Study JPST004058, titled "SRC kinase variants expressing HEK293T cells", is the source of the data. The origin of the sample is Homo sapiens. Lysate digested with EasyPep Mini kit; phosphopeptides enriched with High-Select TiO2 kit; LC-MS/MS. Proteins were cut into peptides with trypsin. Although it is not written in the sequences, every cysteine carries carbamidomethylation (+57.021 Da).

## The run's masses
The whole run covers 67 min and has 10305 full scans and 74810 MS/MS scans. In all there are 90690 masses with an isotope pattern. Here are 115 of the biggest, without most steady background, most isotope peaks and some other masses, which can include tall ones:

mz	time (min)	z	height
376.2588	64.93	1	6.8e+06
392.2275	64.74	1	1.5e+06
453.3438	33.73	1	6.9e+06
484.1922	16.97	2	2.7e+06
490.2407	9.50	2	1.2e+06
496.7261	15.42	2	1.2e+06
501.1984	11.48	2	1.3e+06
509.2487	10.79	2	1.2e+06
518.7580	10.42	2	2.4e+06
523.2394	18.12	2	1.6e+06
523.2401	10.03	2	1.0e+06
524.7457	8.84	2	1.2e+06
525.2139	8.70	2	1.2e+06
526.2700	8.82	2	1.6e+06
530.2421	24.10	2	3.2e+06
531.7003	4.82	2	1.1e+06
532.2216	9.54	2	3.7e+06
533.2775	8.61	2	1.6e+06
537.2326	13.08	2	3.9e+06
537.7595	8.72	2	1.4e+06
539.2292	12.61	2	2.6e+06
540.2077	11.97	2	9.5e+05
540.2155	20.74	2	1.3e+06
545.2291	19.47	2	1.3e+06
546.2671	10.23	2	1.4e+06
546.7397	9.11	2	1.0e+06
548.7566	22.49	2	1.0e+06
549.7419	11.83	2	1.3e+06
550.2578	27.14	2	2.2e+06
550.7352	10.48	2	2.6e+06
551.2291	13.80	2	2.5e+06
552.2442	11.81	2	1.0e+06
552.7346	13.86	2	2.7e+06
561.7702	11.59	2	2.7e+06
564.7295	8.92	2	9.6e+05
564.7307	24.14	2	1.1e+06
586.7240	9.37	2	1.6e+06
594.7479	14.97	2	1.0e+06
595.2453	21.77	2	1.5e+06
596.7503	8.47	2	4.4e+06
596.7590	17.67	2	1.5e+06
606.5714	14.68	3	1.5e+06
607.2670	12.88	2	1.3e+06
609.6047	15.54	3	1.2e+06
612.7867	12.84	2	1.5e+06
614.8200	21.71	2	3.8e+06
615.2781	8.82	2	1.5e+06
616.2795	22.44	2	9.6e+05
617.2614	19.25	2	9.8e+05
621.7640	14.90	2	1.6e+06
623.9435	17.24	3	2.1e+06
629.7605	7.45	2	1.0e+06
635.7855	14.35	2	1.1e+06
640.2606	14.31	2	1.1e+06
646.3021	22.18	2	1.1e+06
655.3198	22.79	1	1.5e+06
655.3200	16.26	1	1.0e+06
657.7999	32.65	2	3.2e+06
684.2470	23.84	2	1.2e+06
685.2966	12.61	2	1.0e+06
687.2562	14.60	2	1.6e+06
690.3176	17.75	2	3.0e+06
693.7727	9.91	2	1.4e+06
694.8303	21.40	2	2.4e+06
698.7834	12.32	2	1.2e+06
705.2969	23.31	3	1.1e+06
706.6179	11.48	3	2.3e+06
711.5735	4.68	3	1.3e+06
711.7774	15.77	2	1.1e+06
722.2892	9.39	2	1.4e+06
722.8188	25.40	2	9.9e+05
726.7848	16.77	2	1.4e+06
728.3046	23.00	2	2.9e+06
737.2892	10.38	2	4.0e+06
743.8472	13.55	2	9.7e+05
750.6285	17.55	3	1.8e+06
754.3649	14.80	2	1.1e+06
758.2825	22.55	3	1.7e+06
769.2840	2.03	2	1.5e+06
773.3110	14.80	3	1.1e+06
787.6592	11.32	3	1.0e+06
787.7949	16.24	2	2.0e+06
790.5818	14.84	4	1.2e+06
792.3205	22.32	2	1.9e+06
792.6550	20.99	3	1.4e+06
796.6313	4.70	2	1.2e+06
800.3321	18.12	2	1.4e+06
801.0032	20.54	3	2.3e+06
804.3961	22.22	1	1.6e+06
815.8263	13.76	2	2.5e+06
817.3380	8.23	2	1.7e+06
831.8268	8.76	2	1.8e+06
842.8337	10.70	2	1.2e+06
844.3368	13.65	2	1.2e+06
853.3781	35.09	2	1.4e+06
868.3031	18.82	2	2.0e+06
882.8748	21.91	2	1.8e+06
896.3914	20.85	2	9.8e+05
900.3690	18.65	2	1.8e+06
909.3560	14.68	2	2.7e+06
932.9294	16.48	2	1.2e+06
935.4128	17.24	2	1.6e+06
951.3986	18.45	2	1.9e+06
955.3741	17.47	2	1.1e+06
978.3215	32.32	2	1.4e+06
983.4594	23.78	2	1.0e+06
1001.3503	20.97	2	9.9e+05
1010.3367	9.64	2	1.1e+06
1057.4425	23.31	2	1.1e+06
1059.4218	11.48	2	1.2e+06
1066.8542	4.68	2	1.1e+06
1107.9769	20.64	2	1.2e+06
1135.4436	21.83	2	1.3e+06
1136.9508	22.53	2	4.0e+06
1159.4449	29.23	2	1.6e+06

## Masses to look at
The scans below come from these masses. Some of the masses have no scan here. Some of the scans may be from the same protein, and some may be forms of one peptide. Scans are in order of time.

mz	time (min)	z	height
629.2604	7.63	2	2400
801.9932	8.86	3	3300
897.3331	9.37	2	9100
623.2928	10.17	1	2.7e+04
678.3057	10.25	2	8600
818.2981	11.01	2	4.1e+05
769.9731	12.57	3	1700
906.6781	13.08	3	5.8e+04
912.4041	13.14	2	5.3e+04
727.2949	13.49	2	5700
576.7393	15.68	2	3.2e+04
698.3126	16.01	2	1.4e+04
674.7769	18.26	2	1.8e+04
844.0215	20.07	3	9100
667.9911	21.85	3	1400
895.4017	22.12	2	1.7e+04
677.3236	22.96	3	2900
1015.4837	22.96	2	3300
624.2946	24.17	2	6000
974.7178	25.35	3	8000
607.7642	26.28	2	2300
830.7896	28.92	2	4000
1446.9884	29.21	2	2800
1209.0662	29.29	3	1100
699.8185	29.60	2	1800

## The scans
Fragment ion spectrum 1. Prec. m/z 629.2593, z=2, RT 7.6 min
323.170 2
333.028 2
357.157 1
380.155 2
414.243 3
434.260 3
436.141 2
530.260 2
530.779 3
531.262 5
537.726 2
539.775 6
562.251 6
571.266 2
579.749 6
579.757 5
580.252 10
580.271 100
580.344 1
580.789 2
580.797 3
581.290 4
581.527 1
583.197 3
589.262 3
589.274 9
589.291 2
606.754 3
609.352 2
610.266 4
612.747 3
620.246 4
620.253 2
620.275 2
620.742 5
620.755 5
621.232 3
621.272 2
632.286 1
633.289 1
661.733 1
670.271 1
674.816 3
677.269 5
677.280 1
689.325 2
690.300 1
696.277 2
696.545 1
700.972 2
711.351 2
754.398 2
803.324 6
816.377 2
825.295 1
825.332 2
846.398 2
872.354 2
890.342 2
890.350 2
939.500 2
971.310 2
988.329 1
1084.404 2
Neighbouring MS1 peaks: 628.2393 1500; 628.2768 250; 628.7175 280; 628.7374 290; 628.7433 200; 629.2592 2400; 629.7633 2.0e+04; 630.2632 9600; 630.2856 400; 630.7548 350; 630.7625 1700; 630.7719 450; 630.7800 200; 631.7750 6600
First choice: LRSGS[Phospho]DEEER (highly likely) / LRS[Phospho]GSDEEER (less likely)
Positional isomers that this scan does not fully resolve.
Peak labels for the leading candidate:
ion	m/z
y(4)	562.251
y(5)	677.269
y(8)	988.329
b(4)	414.243
b(6)	696.277
y(7)-98	803.324
y(8)-98	890.350
y(8)-17	971.310
precursor-98^2+	580.271
precursor-18^2+	620.253
precursor-17^2+	620.742

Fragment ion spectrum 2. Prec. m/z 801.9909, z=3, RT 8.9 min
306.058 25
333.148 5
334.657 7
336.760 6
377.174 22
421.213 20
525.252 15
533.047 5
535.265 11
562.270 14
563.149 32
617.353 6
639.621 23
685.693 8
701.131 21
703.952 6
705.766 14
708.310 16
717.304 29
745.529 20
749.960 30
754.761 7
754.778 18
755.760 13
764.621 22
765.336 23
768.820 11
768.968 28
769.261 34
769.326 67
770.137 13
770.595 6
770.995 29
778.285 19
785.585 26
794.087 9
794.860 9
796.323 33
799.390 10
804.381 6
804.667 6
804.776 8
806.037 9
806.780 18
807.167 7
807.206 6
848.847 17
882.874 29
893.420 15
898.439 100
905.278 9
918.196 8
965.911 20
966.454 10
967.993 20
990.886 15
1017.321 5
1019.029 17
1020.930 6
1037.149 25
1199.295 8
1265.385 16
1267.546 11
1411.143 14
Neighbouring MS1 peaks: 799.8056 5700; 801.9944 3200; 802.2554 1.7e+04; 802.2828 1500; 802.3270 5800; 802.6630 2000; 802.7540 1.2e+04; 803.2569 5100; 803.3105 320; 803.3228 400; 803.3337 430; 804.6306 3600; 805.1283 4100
First choice: VGPGNHGTEGSGGERHS[Phospho]DTDSDR (less likely) / VGPGNHGTEGS[Phospho]GGERHSDTDSDR (less likely) / VGPGNHGTEGSGGERHSDT[Phospho]DSDR (less likely)
Positional isomers that this scan does not fully resolve.
Peak labels for the leading candidate:
ion	m/z
y(3)	377.174
y(14)^2+	778.285
b(6)	562.270
b(16)^2+	765.336
b(17)^2+	848.847
precursor-98^3+	769.326
precursor-17^3+	796.323

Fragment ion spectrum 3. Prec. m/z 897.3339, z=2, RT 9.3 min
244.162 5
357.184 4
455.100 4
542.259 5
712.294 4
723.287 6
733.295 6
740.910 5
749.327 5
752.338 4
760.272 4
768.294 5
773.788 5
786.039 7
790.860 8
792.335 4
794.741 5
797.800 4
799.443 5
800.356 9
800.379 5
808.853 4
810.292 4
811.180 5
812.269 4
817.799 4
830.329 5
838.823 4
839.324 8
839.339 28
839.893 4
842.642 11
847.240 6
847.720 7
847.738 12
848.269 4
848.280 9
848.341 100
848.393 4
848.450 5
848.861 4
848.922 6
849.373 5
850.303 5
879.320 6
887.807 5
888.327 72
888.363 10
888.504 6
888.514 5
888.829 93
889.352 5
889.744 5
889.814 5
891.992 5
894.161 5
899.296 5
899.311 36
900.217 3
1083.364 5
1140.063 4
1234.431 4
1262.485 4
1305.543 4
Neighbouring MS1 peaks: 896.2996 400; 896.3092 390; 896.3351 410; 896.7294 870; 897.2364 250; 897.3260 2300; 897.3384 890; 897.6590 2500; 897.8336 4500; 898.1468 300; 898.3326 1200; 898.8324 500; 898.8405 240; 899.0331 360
First choice: ETS[Phospho]VSKEDT[Phospho]DHEEK (less likely) / ETSVS[Phospho]KEDT[Phospho]DHEEK (less likely) / ETS[Phospho]VS[Phospho]KEDTDHEEK (less likely)
Positional isomers that this scan does not fully resolve.
Peak labels for the leading candidate:
ion	m/z
y(4)	542.259
b(6)	712.294
y(12)-98^2+	733.295
precursor-98^2+	848.341
precursor-18^2+	888.327
precursor-17^2+	888.829

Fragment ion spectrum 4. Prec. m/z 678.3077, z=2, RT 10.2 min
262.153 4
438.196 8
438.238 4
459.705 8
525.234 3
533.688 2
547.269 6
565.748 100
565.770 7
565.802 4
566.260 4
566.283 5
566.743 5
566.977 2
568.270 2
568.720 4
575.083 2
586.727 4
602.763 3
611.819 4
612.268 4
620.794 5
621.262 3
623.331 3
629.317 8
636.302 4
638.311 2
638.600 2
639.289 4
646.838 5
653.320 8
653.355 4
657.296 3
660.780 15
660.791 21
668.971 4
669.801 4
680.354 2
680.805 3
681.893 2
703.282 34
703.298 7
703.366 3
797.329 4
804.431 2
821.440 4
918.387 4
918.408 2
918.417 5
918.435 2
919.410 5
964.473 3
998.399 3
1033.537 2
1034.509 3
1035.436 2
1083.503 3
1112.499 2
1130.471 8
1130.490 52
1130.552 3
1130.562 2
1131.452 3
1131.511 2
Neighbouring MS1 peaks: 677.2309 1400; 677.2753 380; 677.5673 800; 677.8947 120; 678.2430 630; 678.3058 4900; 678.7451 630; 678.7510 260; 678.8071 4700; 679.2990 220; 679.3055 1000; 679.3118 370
First choice: no confident match

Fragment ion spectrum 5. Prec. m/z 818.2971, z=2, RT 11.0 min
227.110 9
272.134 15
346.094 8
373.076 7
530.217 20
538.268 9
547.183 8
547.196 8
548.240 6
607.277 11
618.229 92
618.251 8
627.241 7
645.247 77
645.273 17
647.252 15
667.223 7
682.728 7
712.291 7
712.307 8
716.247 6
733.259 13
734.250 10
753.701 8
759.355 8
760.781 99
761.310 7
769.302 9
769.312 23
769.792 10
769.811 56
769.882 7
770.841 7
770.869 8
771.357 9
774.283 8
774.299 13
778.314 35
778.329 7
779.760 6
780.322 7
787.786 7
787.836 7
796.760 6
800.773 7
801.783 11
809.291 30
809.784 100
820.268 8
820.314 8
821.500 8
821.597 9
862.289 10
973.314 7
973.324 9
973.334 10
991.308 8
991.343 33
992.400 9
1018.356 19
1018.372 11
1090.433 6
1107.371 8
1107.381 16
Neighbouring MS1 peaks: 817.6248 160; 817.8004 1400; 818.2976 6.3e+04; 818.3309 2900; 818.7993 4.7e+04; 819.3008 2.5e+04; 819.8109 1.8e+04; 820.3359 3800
First choice: DREEDEEDAY[Phospho]ER (almost certain)
Peak labels:
ion	m/z
y(3)	547.196
y(4)	618.229
y(5)	733.259
y(6)	862.289
y(7)	991.343
y(10)^2+	682.728
y(11)^2+	760.781
b(2)	272.134
b(4)	530.217
b(5)	645.247
b(6)	774.283
b(8)	1018.356
y(7)-18	973.334
b(5)-18	627.241
precursor-98^2+	769.302
precursor-18^2+	809.291
precursor-17^2+	809.784

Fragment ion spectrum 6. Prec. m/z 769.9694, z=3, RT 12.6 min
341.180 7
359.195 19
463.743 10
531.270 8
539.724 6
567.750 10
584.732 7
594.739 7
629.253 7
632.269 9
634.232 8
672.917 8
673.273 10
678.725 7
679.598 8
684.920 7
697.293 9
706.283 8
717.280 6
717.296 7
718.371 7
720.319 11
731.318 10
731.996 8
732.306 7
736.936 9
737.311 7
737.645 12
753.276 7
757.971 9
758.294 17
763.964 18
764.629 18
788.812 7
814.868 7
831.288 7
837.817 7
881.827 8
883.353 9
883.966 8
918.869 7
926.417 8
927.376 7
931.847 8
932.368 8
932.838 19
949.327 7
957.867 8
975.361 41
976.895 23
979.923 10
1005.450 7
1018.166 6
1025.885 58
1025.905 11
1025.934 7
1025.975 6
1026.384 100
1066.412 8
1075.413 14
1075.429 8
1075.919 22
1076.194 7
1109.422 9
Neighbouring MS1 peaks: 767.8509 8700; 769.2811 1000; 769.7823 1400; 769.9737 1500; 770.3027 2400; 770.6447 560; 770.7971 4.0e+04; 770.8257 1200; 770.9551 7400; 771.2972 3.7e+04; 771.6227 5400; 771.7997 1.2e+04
First choice: TGVTSTSDS[Phospho]EEEGDDQEGEKK (more likely than not) / TGVTSTS[Phospho]DSEEEGDDQEGEKK (less likely)
Positional isomers that this scan does not fully resolve.
Peak labels for the leading candidate:
ion	m/z
y(6)	718.371
y(9)	1005.450
y(10)^2+	567.750
y(11)^2+	632.269
y(14)^2+	837.817
y(16)^2+	931.847
y(17)^2+	975.361
y(18)^2+	1025.885
y(19)^2+	1075.413
y(19)^3+	717.280
b(4)	359.195
y(14)-98^2+	788.812
y(18)-98^2+	976.895
y(19)-18^2+	1066.412
b(4)-18	341.180
b(8)-18	731.318
precursor-98^3+	737.311
precursor-18^3+	763.964
precursor-98^3+ M+1	737.645
y(19)^2+ M+1	1075.919

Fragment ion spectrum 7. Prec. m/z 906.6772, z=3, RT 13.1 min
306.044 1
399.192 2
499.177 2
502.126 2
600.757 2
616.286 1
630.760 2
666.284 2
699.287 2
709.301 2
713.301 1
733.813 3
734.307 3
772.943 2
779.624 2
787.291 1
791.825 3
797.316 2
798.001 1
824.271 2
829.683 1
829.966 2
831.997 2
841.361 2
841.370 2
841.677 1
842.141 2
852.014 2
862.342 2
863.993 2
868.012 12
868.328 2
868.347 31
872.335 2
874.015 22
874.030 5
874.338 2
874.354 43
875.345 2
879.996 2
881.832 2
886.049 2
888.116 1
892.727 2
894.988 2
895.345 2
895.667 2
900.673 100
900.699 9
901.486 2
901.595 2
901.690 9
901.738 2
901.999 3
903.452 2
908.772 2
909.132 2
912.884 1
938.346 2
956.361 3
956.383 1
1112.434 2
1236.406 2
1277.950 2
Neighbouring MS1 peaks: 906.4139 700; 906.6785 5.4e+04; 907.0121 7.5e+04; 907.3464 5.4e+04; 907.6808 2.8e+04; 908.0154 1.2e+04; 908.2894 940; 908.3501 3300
First choice: ETS[Phospho]VSKEDT[Phospho]DHEEKAS[Phospho]NEDVTK (less likely) / ETSVS[Phospho]KEDT[Phospho]DHEEKAS[Phospho]NEDVTK (less likely) / ET[Phospho]SVSKEDT[Phospho]DHEEKAS[Phospho]NEDVTK (less likely) / ETS[Phospho]VSKEDT[Phospho]DHEEKASNEDVT[Phospho]K (less likely)
Positional isomers that this scan does not fully resolve.
Peak labels for the leading candidate:
ion	m/z
y(7)	872.335
y(10)^2+	600.757
y(12)^2+	733.813
y(14)^2+	881.832
b(8)	956.361
b(13)^2+	824.271
y(11)-98^2+	616.286
b(4)-98	399.192
b(8)-18	938.346
b(21)-17^2+	1277.950
precursor-98^3+	874.015
precursor-18^3+	900.673
precursor-98^3+ M+1	874.354

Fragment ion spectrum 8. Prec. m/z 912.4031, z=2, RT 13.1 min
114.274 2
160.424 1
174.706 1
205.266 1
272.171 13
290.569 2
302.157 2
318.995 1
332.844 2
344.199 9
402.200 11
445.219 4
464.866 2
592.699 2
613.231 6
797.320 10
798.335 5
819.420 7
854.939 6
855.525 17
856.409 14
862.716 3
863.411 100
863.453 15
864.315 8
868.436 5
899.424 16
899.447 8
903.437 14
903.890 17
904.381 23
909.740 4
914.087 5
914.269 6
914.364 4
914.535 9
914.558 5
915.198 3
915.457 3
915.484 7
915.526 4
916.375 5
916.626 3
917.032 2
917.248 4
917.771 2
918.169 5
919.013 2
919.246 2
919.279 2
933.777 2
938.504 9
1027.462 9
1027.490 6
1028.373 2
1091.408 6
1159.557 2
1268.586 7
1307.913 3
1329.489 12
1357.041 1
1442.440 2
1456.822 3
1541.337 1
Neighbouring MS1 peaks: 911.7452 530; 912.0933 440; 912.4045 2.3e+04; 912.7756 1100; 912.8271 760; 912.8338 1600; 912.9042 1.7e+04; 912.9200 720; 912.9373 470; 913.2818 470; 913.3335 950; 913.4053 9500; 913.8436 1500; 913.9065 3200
First choice: ADREVQAEQPSSSS[Phospho]PR (more likely than not) / ADREVQAEQPSS[Phospho]SSPR (less likely) / ADREVQAEQPSSS[Phospho]SPR (less likely)
Positional isomers that this scan does not fully resolve.
Peak labels for the leading candidate:
ion	m/z
y(2)	272.171
y(5)	613.231
y(7)	797.320
b(8)	899.424
b(9)	1027.490
precursor-98^2+	863.411
precursor-17^2+	903.890

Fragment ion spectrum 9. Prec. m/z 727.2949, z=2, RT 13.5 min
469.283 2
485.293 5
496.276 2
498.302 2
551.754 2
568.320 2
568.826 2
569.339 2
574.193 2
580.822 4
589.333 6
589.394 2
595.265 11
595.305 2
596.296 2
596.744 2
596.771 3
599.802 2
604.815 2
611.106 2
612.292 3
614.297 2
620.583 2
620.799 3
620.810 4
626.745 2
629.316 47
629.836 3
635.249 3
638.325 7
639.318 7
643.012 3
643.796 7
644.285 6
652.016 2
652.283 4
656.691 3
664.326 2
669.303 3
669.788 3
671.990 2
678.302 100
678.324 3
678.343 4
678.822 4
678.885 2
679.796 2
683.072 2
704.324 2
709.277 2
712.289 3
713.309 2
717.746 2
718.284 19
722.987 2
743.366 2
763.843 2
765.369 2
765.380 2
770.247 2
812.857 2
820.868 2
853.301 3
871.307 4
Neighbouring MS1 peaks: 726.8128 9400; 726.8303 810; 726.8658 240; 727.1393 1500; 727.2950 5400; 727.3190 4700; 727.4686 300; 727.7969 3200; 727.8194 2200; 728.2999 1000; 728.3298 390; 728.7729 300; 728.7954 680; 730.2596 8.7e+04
First choice: S[Phospho]PS[Phospho]RTLS[Phospho]PGRR (less likely) / S[Phospho]PSRT[Phospho]LS[Phospho]PGRR (less likely)
Positional isomers that this scan does not fully resolve.
Peak labels for the leading candidate:
ion	m/z
y(4)	485.293
y(5)	652.283
y(6)	765.380
y(9)^2+	595.265
y(10)^2+	643.796
b(6)-98	704.324
b(7)-98	871.307
precursor-98^2+	678.302
precursor-18^2+	718.284

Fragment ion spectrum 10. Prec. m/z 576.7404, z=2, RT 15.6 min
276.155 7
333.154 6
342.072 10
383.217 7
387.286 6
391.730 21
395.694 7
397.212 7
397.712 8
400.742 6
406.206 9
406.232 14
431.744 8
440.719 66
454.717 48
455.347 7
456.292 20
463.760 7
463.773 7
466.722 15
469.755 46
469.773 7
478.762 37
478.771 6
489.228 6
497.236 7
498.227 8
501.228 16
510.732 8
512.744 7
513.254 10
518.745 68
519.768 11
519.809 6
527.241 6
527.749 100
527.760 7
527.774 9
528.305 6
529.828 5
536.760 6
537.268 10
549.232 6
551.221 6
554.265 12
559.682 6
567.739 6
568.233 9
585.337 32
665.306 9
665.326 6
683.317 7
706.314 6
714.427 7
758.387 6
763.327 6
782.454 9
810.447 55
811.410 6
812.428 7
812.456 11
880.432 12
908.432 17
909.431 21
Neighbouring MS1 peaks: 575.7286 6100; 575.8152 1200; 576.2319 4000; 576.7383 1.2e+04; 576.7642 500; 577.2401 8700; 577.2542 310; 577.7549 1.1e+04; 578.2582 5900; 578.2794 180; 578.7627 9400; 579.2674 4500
First choice: SSS[Phospho]KES[Phospho]LVR (highly likely) / SS[Phospho]SKES[Phospho]LVR (less likely) / S[Phospho]SSKES[Phospho]LVR (less likely)
Positional isomers that this scan does not fully resolve.
Peak labels for the leading candidate:
ion	m/z
y(4)	554.265
y(5)	683.317
y(6)	811.410
y(6)^2+	406.206
b(3)	342.072
y(4)-98	456.292
y(5)-98	585.337
y(5)-18	665.306
y(5)-18^2+	333.154
y(7)-98	880.432
y(7)-98^2+	440.719
b(5)-98	501.228
precursor-98^2+	527.749
precursor-18^2+	567.739
precursor-17^2+	568.233

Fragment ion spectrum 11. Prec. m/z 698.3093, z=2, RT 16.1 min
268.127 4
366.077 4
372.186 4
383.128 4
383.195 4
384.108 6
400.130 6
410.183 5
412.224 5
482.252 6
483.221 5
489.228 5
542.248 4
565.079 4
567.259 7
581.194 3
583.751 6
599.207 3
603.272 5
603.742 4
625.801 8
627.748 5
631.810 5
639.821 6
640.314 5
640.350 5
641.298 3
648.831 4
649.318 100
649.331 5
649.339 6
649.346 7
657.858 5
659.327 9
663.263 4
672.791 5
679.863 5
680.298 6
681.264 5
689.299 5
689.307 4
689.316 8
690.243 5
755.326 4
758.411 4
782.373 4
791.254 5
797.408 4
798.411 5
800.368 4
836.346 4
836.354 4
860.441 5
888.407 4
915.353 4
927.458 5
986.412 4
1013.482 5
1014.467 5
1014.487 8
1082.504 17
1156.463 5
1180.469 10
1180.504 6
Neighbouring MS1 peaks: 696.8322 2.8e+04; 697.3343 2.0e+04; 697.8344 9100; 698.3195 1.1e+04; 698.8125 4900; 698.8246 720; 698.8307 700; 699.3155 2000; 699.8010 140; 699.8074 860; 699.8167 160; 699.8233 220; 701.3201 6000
First choice: SKS[Phospho]SEVTDAYTK (more likely than not)
Peak labels:
ion	m/z
y(4)	482.252
y(7)	797.408
y(9)	1013.482
y(10)	1180.469
b(3)	383.128
b(5)	599.207
y(10)-98	1082.504
b(4)-98	372.186
b(5)-18	581.194
precursor-98^2+	649.318
precursor-18^2+	689.299

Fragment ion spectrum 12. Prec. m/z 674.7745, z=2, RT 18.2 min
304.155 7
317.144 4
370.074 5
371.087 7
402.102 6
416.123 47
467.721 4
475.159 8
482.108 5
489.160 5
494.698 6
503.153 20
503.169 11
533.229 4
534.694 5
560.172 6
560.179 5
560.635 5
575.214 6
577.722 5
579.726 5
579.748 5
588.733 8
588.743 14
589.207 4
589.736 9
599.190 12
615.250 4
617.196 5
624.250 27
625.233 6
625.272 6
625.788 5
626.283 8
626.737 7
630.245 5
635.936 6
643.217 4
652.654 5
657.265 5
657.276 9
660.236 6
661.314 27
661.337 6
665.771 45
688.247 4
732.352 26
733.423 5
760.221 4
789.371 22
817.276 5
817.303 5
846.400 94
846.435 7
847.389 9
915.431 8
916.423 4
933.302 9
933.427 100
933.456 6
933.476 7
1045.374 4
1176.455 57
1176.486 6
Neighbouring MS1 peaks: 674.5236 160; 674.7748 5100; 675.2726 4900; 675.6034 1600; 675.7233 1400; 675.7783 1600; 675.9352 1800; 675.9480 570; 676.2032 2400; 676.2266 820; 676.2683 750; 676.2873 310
First choice: TAY[Phospho]SGGAEDLER (almost certain)
Peak labels:
ion	m/z
y(5)	661.314
y(6)	732.352
y(7)	789.371
y(8)	846.400
y(9)	933.427
y(10)	1176.455
y(10)^2+	588.733
y(11)^2+	624.250
b(3)	416.123
b(4)	503.153
b(5)	560.172
b(6)	617.196
b(8)	817.276
y(10)-18^2+	579.726
y(11)-18^2+	615.250
b(6)-18	599.190
a(4)	475.159
precursor-98^2+	625.788
precursor-18^2+	665.771

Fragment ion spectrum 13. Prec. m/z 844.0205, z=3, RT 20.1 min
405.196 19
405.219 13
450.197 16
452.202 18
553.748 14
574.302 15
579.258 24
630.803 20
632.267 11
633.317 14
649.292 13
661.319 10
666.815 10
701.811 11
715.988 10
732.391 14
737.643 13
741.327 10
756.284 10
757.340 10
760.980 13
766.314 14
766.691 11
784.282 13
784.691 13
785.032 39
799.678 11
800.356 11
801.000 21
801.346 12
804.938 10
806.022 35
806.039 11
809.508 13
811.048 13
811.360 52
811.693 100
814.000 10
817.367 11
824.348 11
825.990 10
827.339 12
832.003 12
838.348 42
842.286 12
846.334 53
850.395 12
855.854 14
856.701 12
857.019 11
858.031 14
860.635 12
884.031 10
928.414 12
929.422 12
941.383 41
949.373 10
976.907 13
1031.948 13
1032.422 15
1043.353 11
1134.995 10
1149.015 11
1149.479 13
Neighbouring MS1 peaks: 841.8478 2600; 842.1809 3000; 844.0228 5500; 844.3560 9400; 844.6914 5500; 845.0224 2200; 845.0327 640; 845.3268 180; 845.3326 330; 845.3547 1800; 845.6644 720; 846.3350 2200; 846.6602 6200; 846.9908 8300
First choice: FSSQQAATKQS[Phospho]NAS[Phospho]SDVEVEEK (less likely) / FSSQQAATKQS[Phospho]NASS[Phospho]DVEVEEK (less likely) / FSSQQAAT[Phospho]KQSNAS[Phospho]SDVEVEEK (less likely) / FSSQQAATKQSNAS[Phospho]S[Phospho]DVEVEEK (less likely)
Positional isomers that this scan does not fully resolve.
Peak labels for the leading candidate:
ion	m/z
y(3)	405.196
y(5)	633.317
y(6)	732.391
y(16)^2+	941.383
y(17)^2+	976.907
b(4)	450.197
b(6)	649.292
b(17)^2+	949.373
y(14)-18^2+	846.334
y(18)-17^2+	1032.422
b(6)-17	632.267
b(12)-98^2+	630.803
precursor-98^3+	811.360
precursor-17^3+	838.348
precursor-98^3+ M+1	811.693

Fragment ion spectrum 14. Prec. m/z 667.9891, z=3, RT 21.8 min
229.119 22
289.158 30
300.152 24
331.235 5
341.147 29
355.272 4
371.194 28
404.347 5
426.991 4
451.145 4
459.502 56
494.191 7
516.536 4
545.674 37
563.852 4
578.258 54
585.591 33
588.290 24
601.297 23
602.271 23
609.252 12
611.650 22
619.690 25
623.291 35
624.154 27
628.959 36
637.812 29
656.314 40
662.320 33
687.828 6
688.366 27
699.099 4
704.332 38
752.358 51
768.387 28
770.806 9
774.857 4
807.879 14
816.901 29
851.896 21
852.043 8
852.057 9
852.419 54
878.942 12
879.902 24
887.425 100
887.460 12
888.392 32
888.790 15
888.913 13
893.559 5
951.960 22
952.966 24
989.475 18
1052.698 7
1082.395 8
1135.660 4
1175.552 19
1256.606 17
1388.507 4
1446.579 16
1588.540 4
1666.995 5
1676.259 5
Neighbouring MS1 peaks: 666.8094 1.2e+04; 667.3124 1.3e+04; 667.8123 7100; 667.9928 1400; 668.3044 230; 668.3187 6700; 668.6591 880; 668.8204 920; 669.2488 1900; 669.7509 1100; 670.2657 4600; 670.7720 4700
First choice: VEAAQETVADY[Phospho]QQTIKK (highly likely)
Peak labels:
ion	m/z
y(11)^2+	687.828
y(12)^2+	752.358
y(14)^2+	851.896
y(15)^2+	887.425
y(16)^2+	951.960
b(2)	229.119
b(3)	300.152
b(4)	371.194
y(10)-17	1256.606
y(13)-17^2+	807.879
precursor-17^3+	662.320

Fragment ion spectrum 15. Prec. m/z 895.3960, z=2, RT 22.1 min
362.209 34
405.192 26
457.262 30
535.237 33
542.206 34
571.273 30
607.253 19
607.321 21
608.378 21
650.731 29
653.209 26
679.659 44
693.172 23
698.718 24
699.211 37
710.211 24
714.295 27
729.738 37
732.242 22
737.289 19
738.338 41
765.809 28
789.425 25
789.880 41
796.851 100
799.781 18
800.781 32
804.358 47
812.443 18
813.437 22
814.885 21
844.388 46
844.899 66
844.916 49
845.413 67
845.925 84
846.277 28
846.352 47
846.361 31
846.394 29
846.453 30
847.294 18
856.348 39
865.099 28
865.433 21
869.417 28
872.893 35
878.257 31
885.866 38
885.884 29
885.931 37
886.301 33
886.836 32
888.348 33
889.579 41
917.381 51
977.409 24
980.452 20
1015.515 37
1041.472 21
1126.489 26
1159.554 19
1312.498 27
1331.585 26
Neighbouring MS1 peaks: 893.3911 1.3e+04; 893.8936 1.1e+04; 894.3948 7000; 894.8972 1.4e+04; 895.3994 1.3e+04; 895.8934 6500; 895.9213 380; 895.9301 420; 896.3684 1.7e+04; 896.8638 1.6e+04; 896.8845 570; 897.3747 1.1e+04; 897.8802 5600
First choice: none found

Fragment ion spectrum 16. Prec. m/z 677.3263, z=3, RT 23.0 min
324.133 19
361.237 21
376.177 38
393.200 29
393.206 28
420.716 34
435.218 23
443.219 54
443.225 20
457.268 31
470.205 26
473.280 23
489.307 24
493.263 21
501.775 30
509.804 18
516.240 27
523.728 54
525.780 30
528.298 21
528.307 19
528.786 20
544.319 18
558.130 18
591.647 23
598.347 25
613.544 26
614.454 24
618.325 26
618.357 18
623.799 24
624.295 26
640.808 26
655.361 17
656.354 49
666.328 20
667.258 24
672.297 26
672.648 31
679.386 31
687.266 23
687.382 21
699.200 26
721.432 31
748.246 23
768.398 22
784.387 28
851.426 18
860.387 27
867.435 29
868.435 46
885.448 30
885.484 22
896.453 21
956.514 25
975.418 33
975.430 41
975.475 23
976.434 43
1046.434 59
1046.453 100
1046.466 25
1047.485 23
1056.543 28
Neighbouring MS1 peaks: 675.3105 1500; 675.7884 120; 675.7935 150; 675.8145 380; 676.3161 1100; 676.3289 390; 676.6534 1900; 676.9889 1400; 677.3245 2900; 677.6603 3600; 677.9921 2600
First choice: RVEAAQETVADY[Phospho]QQTIK (highly likely)
Peak labels:
ion	m/z
y(4)	489.307
y(6)	860.387
y(7)	975.418
y(8)	1046.453
y(8)^2+	523.728
y(10)^2+	623.799
b(6)	655.361
b(7)	784.387
b(8)	885.448
b(8)^2+	443.225
b(8)-18	867.435
y(10)^2+ M+1	624.295

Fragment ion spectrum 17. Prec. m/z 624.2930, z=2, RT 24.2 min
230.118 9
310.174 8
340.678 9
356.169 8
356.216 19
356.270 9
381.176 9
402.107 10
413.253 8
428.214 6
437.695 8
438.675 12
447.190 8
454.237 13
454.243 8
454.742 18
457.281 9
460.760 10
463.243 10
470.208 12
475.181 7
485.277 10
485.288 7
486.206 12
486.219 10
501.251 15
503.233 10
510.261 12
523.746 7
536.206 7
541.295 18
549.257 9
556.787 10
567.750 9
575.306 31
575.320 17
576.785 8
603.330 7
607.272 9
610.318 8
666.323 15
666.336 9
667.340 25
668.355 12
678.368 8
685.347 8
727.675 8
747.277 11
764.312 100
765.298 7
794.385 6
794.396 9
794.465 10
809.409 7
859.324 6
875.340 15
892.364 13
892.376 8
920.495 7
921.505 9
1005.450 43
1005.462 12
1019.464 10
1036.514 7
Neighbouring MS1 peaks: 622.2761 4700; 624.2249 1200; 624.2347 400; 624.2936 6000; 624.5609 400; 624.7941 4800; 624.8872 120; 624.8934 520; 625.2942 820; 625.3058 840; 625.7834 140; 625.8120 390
First choice: LELQGPRGS[Phospho]PN (almost certain)
Peak labels:
ion	m/z
y(2)	230.118
y(7)	764.312
y(8)	892.364
y(9)	1005.450
y(9)^2+	503.233
y(10)^2+	567.750
b(3)	356.216
b(5)	541.295
b(7)	794.465
y(7)-98	666.336
y(7)-17	747.277
y(8)-98	794.396
y(8)-17	875.340
y(9)-98^2+	454.243
y(10)-98	1036.514
b(9)-98	920.495
b(10)-18^2+	549.257
precursor-98^2+	575.306
int ELQG	428.214

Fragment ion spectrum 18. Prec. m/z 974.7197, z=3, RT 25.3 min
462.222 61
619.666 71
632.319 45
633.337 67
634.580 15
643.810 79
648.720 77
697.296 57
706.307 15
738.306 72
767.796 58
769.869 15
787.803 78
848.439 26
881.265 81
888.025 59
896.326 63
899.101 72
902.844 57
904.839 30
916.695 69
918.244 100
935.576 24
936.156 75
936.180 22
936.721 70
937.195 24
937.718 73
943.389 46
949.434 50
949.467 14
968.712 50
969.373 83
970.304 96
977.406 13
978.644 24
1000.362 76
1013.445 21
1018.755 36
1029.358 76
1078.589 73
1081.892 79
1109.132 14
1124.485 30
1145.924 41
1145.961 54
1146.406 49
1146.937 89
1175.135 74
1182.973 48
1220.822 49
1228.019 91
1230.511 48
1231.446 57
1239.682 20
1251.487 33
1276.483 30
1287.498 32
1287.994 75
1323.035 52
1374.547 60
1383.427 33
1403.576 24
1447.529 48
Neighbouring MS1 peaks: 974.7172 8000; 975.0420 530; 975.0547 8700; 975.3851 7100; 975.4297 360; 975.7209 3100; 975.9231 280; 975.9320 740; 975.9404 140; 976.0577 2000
First choice: SSSSLGS[Phospho]GSSRDSISSDS[Phospho]ETSEPLSCR (less likely) / SSSSLGS[Phospho]GSSRDSISS[Phospho]DSETSEPLSCR (less likely) / SSSSLGSGSSRDS[Phospho]ISSDS[Phospho]ETSEPLSCR (less likely)
Positional isomers that this scan does not fully resolve.
Peak labels for the leading candidate:
ion	m/z
y(5)	632.319
y(8)	949.434
y(12)	1447.529
y(13)^2+	767.796
y(23)^2+	1287.498
y(25)^2+	1374.547
y(25)^3+	916.695
b(5)	462.222
b(15)^2+	738.306
b(22)^2+	1145.924
b(20)-17^2+	1029.358
precursor-18^3+	968.712
y(23)^2+ M+1	1287.994

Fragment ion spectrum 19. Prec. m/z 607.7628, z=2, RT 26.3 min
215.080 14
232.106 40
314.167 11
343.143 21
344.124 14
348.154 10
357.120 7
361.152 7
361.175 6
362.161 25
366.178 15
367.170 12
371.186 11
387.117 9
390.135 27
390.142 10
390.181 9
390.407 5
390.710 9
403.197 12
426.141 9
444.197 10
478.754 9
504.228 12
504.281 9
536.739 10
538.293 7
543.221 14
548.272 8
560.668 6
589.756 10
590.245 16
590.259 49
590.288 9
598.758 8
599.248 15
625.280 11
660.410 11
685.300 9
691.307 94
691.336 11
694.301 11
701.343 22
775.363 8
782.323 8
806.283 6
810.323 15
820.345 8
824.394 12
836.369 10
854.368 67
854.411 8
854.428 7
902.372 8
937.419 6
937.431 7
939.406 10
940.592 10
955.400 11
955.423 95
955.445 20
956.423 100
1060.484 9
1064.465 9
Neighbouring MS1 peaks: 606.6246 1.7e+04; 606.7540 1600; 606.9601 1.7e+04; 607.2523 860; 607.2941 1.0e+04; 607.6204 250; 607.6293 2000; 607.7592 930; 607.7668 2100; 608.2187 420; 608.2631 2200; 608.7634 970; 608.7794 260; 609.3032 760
First choice: CVTYTSLY[Phospho]K (almost certain)
Peak labels:
ion	m/z
y(2)	390.142
y(4)	590.259
y(5)	691.307
y(6)	854.368
y(7)	955.423
b(3)	361.152
b(3)-18	343.143
precursor-18^2+	598.758
precursor-17^2+	599.248
y(7) M+1	956.423

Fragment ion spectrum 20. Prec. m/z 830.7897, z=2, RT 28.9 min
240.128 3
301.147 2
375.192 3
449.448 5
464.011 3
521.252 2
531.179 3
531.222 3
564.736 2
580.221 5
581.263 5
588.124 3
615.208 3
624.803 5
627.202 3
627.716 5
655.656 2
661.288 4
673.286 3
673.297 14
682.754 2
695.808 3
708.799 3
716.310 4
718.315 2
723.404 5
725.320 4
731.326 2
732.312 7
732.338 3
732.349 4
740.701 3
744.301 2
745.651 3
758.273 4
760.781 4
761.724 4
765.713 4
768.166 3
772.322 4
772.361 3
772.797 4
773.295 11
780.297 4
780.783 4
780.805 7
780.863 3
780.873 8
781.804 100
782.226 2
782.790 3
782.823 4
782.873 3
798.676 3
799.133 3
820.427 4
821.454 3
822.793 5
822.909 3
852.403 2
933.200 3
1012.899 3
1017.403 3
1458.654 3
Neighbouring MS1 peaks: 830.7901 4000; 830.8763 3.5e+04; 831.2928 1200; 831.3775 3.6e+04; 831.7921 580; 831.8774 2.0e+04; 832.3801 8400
First choice: no confident match

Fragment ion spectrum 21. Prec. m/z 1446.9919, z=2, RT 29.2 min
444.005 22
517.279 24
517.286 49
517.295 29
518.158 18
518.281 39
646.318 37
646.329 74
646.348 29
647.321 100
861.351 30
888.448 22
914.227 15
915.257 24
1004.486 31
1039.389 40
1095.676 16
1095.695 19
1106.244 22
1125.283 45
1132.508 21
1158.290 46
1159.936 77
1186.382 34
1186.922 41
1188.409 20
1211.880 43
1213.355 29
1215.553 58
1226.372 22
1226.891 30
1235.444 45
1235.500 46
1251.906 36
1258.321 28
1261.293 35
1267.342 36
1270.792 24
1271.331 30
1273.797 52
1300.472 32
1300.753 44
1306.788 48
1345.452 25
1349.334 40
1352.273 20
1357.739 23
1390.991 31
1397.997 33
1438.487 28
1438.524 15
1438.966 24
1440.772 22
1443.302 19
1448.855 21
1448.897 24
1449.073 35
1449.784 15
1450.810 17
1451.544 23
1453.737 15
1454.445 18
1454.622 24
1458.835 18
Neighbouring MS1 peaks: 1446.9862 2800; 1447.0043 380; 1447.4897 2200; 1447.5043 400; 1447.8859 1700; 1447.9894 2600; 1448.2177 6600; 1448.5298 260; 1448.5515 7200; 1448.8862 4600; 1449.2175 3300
First choice: S[Phospho]EEDEEDDEDEDEDEDEIEPAAMK (highly likely)
Peak labels:
ion	m/z
y(5)	517.279
y(6)	646.318
y(8)	888.448
y(10)	1132.508
b(7)	914.227
b(9)	1158.290
y(18)-17^2+	1039.389
precursor-98^2+	1397.997
precursor-17^2+	1438.487

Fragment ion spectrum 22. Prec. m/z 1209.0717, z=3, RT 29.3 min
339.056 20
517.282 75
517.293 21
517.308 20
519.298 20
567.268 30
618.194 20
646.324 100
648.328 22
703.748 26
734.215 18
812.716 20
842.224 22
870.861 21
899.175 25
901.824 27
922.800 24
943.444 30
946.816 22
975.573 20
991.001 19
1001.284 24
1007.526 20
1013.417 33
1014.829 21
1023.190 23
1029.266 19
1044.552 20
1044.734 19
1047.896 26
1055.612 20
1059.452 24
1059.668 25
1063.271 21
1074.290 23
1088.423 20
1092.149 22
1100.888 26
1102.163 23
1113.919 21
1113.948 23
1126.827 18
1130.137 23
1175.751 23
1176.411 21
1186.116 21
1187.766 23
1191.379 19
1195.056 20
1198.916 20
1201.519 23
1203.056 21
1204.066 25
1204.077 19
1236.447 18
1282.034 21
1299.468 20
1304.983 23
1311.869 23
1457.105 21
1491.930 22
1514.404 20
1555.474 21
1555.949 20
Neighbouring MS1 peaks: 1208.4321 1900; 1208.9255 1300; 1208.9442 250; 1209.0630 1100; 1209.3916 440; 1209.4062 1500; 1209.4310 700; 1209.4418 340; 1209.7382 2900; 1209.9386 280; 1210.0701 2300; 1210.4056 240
First choice: EEEDDDS[Phospho]EEDEEDDEDEDEDEDEIEPAAMK (about even)
Peak labels:
ion	m/z
y(5)	517.282
y(6)	646.324
y(18)^2+	1047.896
b(5)	618.194
b(8)	1029.266
precursor-98^3+	1176.411
precursor-18^3+	1203.056

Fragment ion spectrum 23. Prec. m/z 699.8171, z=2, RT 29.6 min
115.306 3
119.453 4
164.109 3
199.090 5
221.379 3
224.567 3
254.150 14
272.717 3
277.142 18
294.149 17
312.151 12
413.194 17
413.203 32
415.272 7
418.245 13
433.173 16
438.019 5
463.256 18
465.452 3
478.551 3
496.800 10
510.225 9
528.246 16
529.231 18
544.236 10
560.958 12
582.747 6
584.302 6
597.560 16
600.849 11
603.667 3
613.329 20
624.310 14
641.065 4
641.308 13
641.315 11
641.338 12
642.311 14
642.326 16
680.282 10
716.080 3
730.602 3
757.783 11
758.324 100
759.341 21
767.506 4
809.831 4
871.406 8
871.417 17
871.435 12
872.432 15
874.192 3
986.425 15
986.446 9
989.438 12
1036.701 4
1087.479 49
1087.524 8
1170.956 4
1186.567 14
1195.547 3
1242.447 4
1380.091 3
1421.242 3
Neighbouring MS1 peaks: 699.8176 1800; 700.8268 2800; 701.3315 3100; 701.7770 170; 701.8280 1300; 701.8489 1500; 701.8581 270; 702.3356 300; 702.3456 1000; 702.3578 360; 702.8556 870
First choice: DPVTDIPY[Phospho]ATAR (almost certain)
Peak labels:
ion	m/z
y(4)	418.245
y(6)	758.324
y(7)	871.406
y(8)	986.425
y(9)	1087.479
y(9)^2+	544.236
y(10)	1186.567
y(11)^2+	642.311
b(3)	312.151
b(4)	413.203
b(6)	641.315
b(3)-18	294.149
b(5)-18	510.225

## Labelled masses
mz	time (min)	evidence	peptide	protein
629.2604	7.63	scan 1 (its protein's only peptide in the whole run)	LRSGS[Phospho]DEEER (site uncertain)	ZFYVE28 (rests on one peptide)
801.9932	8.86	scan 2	VGPGNHGTEGSGGERHS[Phospho]DTDSDR (only a guess)	SEC62, if the peptide is right
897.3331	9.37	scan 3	ETS[Phospho]VSKEDT[Phospho]DHEEK (only a guess)	PSIP1, if the peptide is right
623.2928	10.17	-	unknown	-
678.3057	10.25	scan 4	unknown	-
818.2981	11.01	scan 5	DREEDEEDAY[Phospho]ER	RBM25
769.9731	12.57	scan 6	TGVTSTSDS[Phospho]EEEGDDQEGEKK (site uncertain)	PSIP1
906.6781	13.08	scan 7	ETS[Phospho]VSKEDT[Phospho]DHEEKAS[Phospho]NEDVTK (only a guess)	PSIP1, if the peptide is right
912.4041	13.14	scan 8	ADREVQAEQPSSSS[Phospho]PR (site uncertain)	RBMX2
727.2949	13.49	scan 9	S[Phospho]PS[Phospho]RTLS[Phospho]PGRR (only a guess)	PRP4K, if the peptide is right
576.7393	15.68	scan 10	SSS[Phospho]KES[Phospho]LVR (site uncertain)	GOLGA4
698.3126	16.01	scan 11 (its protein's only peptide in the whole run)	SKS[Phospho]SEVTDAYTK (uncertain)	ANKRD12, if the peptide is right (rests on one peptide)
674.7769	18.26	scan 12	TAY[Phospho]SGGAEDLER	RBMX2
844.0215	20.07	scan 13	FSSQQAATKQS[Phospho]NAS[Phospho]SDVEVEEK (only a guess)	PSIP1, if the peptide is right
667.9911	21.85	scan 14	VEAAQETVADY[Phospho]QQTIKK	DCTN1
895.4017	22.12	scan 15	unknown	-
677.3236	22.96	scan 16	RVEAAQETVADY[Phospho]QQTIK	DCTN1
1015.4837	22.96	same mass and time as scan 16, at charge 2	RVEAAQETVADY[Phospho]QQTIK	DCTN1
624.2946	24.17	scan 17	LELQGPRGS[Phospho]PN	NCL
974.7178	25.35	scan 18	SSSSLGS[Phospho]GSSRDSISSDS[Phospho]ETSEPLSCR (only a guess)	KDM4A, if the peptide is right
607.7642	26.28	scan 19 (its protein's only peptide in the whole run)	CVTYTSLY[Phospho]K	TRIM26 (rests on one peptide)
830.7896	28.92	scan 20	unknown	-
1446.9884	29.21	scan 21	S[Phospho]EEDEEDDEDEDEDEDEIEPAAMK	NCL
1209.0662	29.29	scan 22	EEEDDDS[Phospho]EEDEEDDEDEDEDEDEIEPAAMK (uncertain)	NCL, if the peptide is right
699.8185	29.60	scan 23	DPVTDIPY[Phospho]ATAR	VPS72

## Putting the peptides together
- Scans 8 and 12: 2 peptides of RNA-binding motif protein, X-linked 2 (RBMX2, Q9Y388). These scans cover residues 175-190 and 229-240 of its 322 residues.
- Scans 14 and 16: 2 peptides of Dynactin subunit 1 (DCTN1, Q14203). These scans cover residues 502-519 of its 1278 residues.
- Scans 17 and 21: 2 peptides of Nucleolin (NCL, P19338). These scans cover residues 153-176 and 555-565 of its 710 residues. Scan 22 may belong here too.